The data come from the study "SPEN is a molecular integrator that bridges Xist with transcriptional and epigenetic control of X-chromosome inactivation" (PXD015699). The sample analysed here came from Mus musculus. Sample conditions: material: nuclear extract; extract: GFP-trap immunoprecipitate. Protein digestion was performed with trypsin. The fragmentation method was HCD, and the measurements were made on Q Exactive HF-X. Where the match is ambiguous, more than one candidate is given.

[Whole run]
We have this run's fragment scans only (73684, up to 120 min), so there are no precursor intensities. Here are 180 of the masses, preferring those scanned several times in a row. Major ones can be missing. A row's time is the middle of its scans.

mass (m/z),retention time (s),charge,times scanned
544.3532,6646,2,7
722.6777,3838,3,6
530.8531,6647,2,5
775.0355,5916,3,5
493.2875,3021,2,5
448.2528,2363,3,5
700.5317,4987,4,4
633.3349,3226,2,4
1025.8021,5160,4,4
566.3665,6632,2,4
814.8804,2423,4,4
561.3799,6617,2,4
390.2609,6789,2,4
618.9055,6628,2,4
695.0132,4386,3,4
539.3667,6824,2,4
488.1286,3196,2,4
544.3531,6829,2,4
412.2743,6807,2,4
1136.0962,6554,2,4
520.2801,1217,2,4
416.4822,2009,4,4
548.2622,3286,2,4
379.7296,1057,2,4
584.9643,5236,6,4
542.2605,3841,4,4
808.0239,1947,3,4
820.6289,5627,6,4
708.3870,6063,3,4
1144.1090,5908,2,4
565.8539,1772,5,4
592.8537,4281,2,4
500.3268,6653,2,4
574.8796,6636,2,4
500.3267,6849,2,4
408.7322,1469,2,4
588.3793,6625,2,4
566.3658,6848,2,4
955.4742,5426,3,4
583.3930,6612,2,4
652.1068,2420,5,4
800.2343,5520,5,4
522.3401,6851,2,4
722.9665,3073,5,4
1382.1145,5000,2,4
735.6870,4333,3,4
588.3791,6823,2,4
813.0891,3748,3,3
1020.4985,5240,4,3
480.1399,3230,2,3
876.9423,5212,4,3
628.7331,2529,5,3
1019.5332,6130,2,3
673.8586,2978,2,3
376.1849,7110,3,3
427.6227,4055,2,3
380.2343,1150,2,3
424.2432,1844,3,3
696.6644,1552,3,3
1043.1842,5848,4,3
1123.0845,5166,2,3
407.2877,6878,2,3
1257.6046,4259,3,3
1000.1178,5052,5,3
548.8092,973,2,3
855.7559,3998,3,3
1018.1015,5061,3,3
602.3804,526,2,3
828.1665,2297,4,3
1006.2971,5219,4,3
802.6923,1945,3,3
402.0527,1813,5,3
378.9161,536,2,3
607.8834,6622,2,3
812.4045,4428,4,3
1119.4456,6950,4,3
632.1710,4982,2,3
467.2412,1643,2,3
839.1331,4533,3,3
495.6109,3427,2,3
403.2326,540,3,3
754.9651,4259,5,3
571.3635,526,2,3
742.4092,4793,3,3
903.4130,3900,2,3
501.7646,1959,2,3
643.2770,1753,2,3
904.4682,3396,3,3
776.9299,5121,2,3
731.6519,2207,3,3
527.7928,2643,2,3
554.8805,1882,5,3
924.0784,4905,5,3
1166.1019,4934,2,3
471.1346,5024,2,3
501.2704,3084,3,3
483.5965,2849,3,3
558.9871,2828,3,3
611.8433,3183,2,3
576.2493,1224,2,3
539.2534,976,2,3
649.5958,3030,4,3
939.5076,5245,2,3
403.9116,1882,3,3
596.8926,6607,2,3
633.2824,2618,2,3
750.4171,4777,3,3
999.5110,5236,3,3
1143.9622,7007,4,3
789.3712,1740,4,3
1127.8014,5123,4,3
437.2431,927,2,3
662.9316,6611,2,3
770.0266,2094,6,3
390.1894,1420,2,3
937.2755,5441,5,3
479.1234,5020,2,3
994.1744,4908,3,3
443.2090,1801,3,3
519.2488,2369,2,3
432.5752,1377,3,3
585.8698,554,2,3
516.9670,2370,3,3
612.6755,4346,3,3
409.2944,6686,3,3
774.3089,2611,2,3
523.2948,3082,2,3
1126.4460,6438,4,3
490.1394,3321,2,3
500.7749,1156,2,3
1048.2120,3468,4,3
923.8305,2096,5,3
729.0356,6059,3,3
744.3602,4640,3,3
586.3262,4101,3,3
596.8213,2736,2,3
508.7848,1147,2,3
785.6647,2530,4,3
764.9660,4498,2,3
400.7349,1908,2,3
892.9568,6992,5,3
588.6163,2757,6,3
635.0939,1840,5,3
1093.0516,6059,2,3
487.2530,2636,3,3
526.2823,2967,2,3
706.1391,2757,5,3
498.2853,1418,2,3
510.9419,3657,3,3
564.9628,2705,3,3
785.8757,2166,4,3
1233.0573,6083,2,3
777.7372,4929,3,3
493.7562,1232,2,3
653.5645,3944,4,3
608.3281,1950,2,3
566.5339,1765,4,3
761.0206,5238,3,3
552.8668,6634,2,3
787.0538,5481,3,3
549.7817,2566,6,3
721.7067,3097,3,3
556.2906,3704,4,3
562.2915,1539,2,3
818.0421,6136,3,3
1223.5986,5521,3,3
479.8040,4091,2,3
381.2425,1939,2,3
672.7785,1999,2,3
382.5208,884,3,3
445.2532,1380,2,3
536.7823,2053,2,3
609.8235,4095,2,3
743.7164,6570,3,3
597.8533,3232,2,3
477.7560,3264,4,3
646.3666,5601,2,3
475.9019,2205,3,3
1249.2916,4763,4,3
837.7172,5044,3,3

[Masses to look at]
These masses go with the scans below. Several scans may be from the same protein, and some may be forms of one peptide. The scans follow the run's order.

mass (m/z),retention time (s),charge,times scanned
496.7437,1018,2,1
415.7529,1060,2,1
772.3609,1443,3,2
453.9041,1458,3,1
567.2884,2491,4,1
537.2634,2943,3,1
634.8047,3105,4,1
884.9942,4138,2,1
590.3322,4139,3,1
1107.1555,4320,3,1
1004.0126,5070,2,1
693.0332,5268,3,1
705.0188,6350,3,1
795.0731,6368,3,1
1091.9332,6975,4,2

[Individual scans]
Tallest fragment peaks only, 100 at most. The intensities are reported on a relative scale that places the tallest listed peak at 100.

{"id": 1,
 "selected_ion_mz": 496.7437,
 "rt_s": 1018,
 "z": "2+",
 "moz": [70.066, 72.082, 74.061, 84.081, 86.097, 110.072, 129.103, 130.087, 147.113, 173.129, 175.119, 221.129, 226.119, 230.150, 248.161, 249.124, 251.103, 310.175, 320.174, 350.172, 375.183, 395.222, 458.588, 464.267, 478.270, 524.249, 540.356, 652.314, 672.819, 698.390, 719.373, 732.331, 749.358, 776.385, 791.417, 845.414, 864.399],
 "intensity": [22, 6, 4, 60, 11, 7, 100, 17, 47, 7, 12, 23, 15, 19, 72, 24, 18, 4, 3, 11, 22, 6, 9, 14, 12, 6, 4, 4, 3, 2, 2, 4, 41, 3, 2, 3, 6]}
What each peak is:
y1 +R 175.119
y4 +EGY 524.249
y5 +Q 652.314
y6 +P 749.358
y6^2 375.183
y7 +D 864.399
y2-18 320.174
y6-17 732.331
b2-18 226.119
Imm-P 70.066
Imm-K-17 84.081
Assignment: KDPQEGYR
Certainty: 99%
Alternative assignments: none close
Protein: ATP-dependent RNA helicase DHX8 (Dhx8, A2A4P0)

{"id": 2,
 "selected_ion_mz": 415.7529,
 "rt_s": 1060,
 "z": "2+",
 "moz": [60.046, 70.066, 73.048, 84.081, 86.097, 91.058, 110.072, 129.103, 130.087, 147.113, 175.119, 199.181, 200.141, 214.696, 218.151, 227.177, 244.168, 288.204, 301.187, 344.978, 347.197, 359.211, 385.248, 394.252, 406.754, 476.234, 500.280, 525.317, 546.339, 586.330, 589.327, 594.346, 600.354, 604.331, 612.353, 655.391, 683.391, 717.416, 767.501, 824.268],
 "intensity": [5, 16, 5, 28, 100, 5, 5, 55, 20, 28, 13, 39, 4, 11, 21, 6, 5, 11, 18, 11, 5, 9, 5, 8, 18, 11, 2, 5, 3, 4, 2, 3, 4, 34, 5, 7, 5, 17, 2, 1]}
What each peak is:
y1 +K 147.113
y2 +A 218.151
y3 +E 347.197
y4 +E 476.234
y5 +K 604.331
y6 +L 717.416
y6^2 359.211
b2 +IL 227.177
y1-18 129.103
y1-17 130.087
y2-18 200.141
a2 199.181
Imm-K-17 84.081
Imm-L/I 86.097
Assignment: ILKEEAK
Certainty: 99%
Alternative assignments: none close
Protein: Ataxin-2-like protein (Atxn2l, Q7TQH0)

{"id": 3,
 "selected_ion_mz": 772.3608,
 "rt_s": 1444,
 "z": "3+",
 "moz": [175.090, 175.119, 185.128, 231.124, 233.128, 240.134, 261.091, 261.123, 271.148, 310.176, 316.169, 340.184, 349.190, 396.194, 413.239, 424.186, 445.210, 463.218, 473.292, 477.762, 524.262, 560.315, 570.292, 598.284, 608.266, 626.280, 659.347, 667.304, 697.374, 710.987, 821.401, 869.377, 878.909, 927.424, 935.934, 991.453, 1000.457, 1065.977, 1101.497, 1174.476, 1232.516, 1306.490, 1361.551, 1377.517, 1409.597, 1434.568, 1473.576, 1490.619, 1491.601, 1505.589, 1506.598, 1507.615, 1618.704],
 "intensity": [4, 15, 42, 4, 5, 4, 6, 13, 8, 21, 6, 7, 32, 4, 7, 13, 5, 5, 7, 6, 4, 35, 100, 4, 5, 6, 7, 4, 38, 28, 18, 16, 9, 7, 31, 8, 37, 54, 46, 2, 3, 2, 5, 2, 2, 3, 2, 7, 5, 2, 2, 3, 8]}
What each peak is:
y1 +R 175.119
y5 560.315
y6 +H 697.374
y6^2 349.190
y7^2 +K 413.239
y8^2 +E 477.762
y14^2 821.401
y15^2 +D 878.909
y16^2 +N 935.934
y17^2 +E 1000.457
y17^3 667.304
y18^2 +M 1065.977
y18^3 710.987
y19^2 +A 1101.497
b2 +IA 185.128
b3 +M 316.169
b4 +E 445.210
b11 1232.516
b12 +E 1361.551
b13 +E 1490.619
b14 +K 1618.704
y6-18^2 340.184
y10-17^2 598.284
y16-17^2 927.424
y17-18^2 991.453
b13-17 1473.576
b15-18^2 869.377
internal ME 261.091
Assignment: IAMENDDGRTEEEKHSAVQR
Certainty: 99%
Alternative assignments: none close
Protein: Ataxin-2-like protein (Atxn2l, Q7TQH0)

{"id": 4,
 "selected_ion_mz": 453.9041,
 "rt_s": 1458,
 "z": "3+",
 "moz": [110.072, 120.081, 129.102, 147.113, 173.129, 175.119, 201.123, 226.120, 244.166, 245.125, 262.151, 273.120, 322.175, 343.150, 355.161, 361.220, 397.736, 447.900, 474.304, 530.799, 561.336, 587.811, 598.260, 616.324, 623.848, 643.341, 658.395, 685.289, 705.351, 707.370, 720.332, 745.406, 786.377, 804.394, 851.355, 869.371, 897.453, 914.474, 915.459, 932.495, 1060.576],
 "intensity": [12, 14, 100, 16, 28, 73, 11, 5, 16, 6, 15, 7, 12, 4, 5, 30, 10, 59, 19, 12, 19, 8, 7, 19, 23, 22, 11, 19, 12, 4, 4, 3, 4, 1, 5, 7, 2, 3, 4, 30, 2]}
What each peak is:
y1 +R 175.119
y2 +S 262.151
y3 +V 361.220
y4 +L 474.304
y5 +S 561.336
y6 +P 658.395
y11^2 587.811
y12^2 +G 616.324
b3 +QGS 273.120
b6-17 598.260
b7-17 685.289
b7-17^2 343.150
b9-17 869.371
a3 245.125
prec-18^3 447.900
internal SL-28 173.129
internal SL 201.123
Assignment: QGSGRESPSLVSR
Certainty: 99%
Alternative assignments: none close
Protein: Ataxin-2-like protein (Atxn2l, Q7TQH0)

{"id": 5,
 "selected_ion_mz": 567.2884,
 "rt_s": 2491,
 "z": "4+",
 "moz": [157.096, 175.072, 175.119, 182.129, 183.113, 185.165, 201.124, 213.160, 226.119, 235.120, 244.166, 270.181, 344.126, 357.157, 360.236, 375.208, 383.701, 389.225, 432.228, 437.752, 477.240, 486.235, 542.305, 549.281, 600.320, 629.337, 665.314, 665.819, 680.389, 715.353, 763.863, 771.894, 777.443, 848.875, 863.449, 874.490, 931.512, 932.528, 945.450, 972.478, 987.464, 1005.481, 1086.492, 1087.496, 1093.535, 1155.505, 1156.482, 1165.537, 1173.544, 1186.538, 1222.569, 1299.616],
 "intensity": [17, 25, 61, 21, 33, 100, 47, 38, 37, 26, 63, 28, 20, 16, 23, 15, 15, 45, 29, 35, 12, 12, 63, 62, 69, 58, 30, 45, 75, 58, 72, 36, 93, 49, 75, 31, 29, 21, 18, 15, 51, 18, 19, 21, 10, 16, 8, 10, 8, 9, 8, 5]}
What each peak is:
y1 +R 175.119
y5 542.305
y6 +S 629.337
y7^2 +H 383.701
b5 600.320
b9 972.478
b13^2 715.353
b13^3 477.240
Assignment: TRRDASGDLLNTEAHSAPAQR
Certainty: 90%
Alternative assignments: none close
Protein: SIGLEC-I (Siglec15, A7E1W8)

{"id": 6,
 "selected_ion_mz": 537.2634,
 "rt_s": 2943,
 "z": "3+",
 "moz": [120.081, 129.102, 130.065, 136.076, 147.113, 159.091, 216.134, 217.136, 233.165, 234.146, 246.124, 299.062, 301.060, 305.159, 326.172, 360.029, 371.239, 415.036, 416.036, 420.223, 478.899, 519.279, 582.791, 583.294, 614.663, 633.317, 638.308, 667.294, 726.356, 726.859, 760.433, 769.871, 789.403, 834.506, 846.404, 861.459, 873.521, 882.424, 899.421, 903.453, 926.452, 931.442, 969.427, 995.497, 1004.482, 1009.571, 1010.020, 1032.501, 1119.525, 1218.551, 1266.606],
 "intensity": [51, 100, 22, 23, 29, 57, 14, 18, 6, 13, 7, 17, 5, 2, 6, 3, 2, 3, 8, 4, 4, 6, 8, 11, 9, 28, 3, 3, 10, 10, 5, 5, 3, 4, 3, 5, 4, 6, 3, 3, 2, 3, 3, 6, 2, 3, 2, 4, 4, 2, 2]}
What each peak is:
y1 +K 147.113
y2 +S 234.146
y3 +W 420.223
y9^2 582.791
y10^2 +T 633.317
y11^2 +W 726.356
y12^2 +S 769.871
y1-18 129.102
y2-18 216.134
Imm-F 120.081
Imm-W 159.091
y9^2 iso1 583.294
y11^2 iso1 726.859
Assignment: ASWTSERPQFWSK
Certainty: 99%
Alternative assignments: none close
Protein: ETS-related transcription factor Elf-3 (Elf3, Q3UPW2)

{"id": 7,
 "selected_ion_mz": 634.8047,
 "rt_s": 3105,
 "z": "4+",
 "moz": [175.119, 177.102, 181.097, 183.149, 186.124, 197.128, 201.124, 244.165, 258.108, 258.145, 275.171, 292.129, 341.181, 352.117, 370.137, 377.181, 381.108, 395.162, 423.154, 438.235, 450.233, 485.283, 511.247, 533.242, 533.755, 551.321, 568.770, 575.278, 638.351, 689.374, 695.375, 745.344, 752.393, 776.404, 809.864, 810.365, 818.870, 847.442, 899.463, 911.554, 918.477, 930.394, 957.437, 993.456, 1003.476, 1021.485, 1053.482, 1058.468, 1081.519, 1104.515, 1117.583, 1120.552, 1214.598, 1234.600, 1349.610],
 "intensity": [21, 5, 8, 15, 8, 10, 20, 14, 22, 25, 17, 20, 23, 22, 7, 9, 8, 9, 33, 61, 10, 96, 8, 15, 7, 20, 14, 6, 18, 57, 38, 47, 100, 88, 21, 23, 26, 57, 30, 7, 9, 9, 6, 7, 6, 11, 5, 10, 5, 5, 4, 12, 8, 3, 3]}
What each peak is: nothing assigned
Assignment: no reliable match

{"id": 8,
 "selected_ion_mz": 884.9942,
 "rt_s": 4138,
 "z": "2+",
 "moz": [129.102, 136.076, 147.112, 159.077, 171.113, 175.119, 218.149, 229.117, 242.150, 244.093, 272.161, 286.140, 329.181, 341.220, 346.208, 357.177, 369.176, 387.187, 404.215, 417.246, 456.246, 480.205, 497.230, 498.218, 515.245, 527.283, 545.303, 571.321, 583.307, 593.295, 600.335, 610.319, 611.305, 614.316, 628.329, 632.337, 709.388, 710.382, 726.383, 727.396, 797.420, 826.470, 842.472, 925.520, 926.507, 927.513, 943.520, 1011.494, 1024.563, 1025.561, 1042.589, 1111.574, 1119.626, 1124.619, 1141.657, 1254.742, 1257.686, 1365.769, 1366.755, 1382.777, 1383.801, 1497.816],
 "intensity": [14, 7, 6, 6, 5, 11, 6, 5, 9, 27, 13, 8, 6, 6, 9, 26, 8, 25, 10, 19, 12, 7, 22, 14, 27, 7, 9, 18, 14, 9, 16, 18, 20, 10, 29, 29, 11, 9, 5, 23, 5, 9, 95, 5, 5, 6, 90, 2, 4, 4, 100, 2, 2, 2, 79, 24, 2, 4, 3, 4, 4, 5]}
What each peak is:
y1 +K 147.112
y2 +A 218.149
y3 +Q 346.208
y4 +A 417.246
y5 +Q 545.303
y6 +S 632.337
y8 +PI 842.472
y9 +T 943.520
y10 +V 1042.589
y11 +V 1141.657
y12 +L 1254.742
y14 +DQ 1497.816
b2 +TG 159.077
b3 +I 272.161
b4 +D 387.187
b5 +Q 515.245
b6 +L 628.329
b7 +V 727.396
b8 +V 826.470
b9 +T 927.513
b10 +P 1024.563
y1-18 129.102
y3-17 329.181
y10-17 1025.561
y13-17 1365.769
b4-18 369.176
b5-18 497.230
b5-17 498.218
b6-18 610.319
b6-17 611.305
b7-18 709.388
a6 600.335
internal GI 171.113
internal ID 229.117
internal QL 242.150
internal DQ 244.093
internal GID 286.140
internal QLV 341.220
internal IDQ 357.177
internal DQLV 456.246
Assignment: TGIDQLVVTPISQAQAK
Certainty: 99%
Alternative assignments: none close
Protein: ATP-dependent RNA helicase DHX8 (Dhx8, A2A4P0)

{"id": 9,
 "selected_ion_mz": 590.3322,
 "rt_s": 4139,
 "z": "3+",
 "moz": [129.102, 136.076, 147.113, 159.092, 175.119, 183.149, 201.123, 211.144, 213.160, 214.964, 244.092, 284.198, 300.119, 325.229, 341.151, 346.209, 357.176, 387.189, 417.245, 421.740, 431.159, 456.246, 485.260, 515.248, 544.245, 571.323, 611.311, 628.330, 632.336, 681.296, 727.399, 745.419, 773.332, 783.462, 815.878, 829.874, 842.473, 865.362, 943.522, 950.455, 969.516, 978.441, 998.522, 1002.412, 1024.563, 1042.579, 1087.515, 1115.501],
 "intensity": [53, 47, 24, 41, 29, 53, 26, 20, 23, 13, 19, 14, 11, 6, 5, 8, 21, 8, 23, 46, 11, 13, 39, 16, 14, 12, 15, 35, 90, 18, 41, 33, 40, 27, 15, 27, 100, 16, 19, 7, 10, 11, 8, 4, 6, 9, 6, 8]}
The same neutral mass as scan 8, in a different charge state and at about the same time. Recurring here: scan 8's b10, y1, y3, y4, y6, y8, y9 and y10.
What each peak is:
y1 +K 147.113
y3 +QA 346.209
y4 +A 417.245
y6 +SQ 632.336
y7 +I 745.419
y8 +P 842.473
y8^2 421.740
y9 +T 943.522
y10 +V 1042.579
b4 387.189
b5 +Q 515.248
b6 +L 628.330
b7 +V 727.399
b10 +VTP 1024.563
y1-18 129.102
y2-17 201.123
b6-17 611.311
internal PI-28 183.149
internal PI 211.144
internal LV 213.160
internal DQ 244.092
internal IDQ 357.176
internal DQLV 456.246
Assignment: TGIDQLVVTPISQAQAK
Certainty: 99%
Alternative assignments: none close
Protein: ATP-dependent RNA helicase DHX8 (Dhx8, A2A4P0)

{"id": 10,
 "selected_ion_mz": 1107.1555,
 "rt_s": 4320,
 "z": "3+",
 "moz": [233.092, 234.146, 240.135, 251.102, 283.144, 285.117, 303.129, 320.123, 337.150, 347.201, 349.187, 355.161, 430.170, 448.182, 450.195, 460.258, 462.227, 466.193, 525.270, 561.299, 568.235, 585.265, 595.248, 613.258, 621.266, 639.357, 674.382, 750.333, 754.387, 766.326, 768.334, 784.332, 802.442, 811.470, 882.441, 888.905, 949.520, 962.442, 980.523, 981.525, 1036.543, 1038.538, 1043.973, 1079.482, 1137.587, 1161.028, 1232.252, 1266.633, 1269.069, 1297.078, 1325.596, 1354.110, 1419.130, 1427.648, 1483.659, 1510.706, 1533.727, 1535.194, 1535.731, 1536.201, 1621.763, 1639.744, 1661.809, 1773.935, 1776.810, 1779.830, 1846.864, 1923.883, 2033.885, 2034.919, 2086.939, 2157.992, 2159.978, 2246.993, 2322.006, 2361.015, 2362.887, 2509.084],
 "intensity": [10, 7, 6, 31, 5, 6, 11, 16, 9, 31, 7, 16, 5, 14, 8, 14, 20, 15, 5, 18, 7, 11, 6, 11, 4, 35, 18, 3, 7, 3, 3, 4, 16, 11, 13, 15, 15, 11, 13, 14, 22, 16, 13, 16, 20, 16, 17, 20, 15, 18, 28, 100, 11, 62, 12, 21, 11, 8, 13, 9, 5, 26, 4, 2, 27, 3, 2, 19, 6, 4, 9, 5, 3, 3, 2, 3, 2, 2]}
What each peak is:
y3 +TAR 347.201
y4 +D 462.227
y5 +V 561.299
y6 +L 674.382
y7 +Q 802.442
y8 +F 949.520
y9 +S 1036.543
y10 +T 1137.587
y11 +E 1266.633
y13 +ED 1510.706
y14 +E 1639.744
y15 +H 1776.810
y15^2 888.905
y16 +F 1923.883
y16^2 962.442
y17 +Y 2086.939
y17^2 1043.973
y18 +A 2157.992
y18^2 1079.482
y19^2 +Y 1161.028
y22^2 +GSQ 1297.078
y23^2 +G 1325.596
y24^2 +G 1354.110
y25^2 +F 1427.648
y27^2 +SQ 1535.194
b2 +YS 251.102
b4 +SQ 466.193
b5 +F 613.258
b8 +GGG 784.332
y14-18 1621.763
y25-17^2 1419.130
b2-18 233.092
b3-18 320.123
b4-18 448.182
b5-18 595.248
b8-18 766.326
a5 585.265
internal SSQ 303.129
Assignment: YSSQFGGGSQYAYFHEEDETSFQLVDTAR
Certainty: 99%
Alternative assignments: none close
Protein: Eukaryotic translation initiation factor 3 subunit D (Eif3d, O70194)

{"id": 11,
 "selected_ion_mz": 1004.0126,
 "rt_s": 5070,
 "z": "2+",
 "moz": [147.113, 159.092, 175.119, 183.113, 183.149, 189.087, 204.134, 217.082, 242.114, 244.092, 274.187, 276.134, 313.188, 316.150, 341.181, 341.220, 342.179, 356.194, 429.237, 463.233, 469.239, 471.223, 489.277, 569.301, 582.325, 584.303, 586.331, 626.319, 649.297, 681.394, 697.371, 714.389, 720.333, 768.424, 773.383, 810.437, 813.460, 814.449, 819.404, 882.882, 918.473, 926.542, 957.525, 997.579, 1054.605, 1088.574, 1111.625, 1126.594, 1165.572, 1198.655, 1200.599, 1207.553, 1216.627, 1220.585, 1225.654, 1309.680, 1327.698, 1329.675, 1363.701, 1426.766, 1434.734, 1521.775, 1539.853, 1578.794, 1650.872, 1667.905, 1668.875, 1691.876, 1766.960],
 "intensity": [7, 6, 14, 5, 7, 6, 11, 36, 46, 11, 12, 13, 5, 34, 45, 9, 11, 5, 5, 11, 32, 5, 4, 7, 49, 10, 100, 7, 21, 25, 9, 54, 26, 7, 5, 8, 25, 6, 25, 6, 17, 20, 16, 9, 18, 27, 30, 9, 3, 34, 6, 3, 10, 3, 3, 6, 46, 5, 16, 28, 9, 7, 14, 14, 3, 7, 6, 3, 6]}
What each peak is:
y1 +K 147.113
y2 +G 204.134
y5 +CGV 463.233
y7 +GE 649.297
y8 +A 720.333
y9 +V 819.404
y10 +V 918.473
y12 +GL 1088.574
y13 +Q 1216.627
y14 +F 1363.701
y15 +A 1434.734
y16 +S 1521.775
y17 +G 1578.794
y18 +L 1691.876
b2 +SE 217.082
b3 +V 316.150
b4 +L 429.237
b7-18 626.319
b8-18 773.383
a2 189.087
Assignment: SEVLGSAFQGLVVAGECGVGK
Certainty: 99%
Alternative assignments: none close
Protein: LINE-1 type transposase domain-containing protein 1 (L1td1, G3UYN0)

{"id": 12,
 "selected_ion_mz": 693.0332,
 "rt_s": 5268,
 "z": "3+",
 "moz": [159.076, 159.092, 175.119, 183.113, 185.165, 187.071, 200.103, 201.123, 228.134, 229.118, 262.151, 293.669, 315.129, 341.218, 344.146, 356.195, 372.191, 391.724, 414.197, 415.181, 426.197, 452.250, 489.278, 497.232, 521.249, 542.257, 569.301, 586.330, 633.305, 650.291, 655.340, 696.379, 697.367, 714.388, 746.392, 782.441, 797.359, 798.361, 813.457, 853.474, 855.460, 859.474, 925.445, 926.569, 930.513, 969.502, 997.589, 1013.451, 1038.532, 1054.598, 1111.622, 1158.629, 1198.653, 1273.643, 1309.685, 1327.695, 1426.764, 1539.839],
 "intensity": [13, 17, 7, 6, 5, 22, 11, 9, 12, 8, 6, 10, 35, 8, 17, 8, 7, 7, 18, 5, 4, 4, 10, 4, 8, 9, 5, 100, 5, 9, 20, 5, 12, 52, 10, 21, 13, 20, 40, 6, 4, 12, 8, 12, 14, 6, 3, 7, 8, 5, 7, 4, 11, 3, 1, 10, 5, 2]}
What each peak is: nothing assigned
Assignment: unknown

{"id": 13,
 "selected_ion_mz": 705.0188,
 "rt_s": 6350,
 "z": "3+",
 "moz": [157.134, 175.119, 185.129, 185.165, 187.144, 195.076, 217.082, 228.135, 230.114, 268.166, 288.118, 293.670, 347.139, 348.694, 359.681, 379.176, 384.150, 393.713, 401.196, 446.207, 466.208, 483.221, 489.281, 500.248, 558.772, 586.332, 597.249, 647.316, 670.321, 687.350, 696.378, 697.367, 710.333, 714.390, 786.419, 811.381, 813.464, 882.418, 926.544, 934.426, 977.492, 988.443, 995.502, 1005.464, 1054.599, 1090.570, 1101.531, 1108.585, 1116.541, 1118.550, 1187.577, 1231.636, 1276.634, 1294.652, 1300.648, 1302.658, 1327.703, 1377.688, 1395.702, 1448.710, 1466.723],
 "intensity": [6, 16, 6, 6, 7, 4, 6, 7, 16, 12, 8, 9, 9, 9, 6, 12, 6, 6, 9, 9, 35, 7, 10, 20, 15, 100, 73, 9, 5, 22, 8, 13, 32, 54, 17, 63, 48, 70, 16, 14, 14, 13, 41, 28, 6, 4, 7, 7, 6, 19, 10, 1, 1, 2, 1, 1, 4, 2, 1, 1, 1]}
What each peak is:
y1 +R 175.119
y3 +CT 379.176
y4 +S 466.208
y5 +M 597.249
y6 +L 710.333
y7 +T 811.381
y8 +A 882.418
y9 +L 995.502
y10 +I 1108.585
y12 +DA 1294.652
y13 +T 1395.702
y14 +A 1466.723
b2 +TQ 230.114
b5 +GNV 500.248
b6 +F 647.316
b9 +ATD 934.426
b10 +A 1005.464
b11 +I 1118.550
b12 +L 1231.636
y9-18 977.492
y10-18 1090.570
y12-18 1276.634
y13-18 1377.688
b4-17 384.150
b5-17 483.221
b10-17 988.443
b11-17 1101.531
internal AI-28 157.134
internal AI 185.129
internal TD 217.082
internal ATD 288.118
Assignment: TQGNVFATDAILATLMSCTR
Certainty: 99%
Alternative assignments: none close
Protein: Eukaryotic translation initiation factor 3 subunit D (Eif3d, O70194)

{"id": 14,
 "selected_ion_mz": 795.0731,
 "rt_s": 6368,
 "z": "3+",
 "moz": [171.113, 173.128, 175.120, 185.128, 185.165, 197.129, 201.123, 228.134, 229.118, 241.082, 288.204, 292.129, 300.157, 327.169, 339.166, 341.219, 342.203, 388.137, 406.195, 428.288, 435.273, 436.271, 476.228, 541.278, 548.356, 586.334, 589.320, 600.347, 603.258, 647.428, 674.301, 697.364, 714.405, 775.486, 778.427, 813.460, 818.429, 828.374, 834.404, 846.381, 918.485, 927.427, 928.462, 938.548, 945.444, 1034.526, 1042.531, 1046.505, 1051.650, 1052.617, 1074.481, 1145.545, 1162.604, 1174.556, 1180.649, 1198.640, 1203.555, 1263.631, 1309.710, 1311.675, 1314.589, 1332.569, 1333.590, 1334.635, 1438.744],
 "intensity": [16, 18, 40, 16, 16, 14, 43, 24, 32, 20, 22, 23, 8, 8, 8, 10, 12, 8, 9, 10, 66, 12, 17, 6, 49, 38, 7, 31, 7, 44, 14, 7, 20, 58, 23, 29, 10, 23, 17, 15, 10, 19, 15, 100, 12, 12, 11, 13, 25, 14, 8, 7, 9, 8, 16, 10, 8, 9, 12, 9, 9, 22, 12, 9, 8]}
What each peak is:
y1 +R 175.120
y2 +L 288.204
y3 +F 435.273
y4 +L 548.356
y5 +V 647.428
y6 +Q 775.486
y7 +Y 938.548
y8 +I 1051.650
y9 +E 1180.649
y10 +E 1309.710
y11 +E 1438.744
b2 +LG 171.113
b6 603.258
b7 +A 674.301
b9 +AT 846.381
b10 +V 945.444
b11 +E 1074.481
b12 +E 1203.555
b13 +E 1332.569
b9-18 828.374
b10-18 927.427
b13-18 1314.589
a11 1046.505
internal TV-28 173.128
internal TV 201.123
internal QV 228.134
internal VE 229.118
internal YQ 292.129
internal QVL 341.219
internal EEE 388.137
internal EIY 406.195
Assignment: LGDTDTAATVEEEIYQVLFLR
Certainty: 99%
Alternative assignments: none close
Protein: MPN domain-containing protein (Mpnd, Q3TV65)

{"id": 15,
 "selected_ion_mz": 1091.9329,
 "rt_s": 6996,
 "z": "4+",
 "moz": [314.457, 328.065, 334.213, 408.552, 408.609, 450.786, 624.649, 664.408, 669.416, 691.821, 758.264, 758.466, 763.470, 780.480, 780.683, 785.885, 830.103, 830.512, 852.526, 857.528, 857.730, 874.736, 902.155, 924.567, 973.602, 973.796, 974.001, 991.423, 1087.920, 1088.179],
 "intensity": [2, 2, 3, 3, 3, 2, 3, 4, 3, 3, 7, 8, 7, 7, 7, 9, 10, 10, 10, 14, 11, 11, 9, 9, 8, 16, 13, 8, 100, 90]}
What each peak is: nothing assigned
Assignment: no confident match

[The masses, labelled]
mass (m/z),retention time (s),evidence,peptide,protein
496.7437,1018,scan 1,KDPQEGYR,Dhx8
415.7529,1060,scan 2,ILKEEAK,Atxn2l
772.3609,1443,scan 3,IAMENDDGRTEEEKHSAVQR,Atxn2l
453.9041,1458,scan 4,QGSGRESPSLVSR,Atxn2l
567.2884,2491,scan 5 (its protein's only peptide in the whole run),TRRDASGDLLNTEAHSAPAQR,Siglec15 (rests on one peptide)
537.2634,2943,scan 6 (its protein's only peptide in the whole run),ASWTSERPQFWSK,Elf3 (rests on one peptide)
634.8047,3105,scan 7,no label,-
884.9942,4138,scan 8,TGIDQLVVTPISQAQAK,Dhx8
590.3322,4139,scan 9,TGIDQLVVTPISQAQAK,Dhx8
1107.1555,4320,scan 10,YSSQFGGGSQYAYFHEEDETSFQLVDTAR,Eif3d
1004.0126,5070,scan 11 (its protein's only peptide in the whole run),SEVLGSAFQGLVVAGECGVGK,L1td1 (rests on one peptide)
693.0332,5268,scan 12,no label,-
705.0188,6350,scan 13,TQGNVFATDAILATLMSCTR,Eif3d
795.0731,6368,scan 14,LGDTDTAATVEEEIYQVLFLR,Mpnd
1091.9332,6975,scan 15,no label,-

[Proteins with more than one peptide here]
- Scans 1, 8 and 9: 2 peptides of ATP-dependent RNA helicase DHX8 (Dhx8, A2A4P0). These scans cover residues 893-909 and 1142-1149 of its 1244 residues.
- Scans 2, 3 and 4: 3 peptides of Ataxin-2-like protein (Atxn2l, Q7TQH0). These scans cover residues 311-343 and 574-580 of its 1049 residues.
- Scans 10 and 13: 2 peptides of Eukaryotic translation initiation factor 3 subunit D (Eif3d, O70194). These scans cover residues 59-87 and 241-260 of its 548 residues.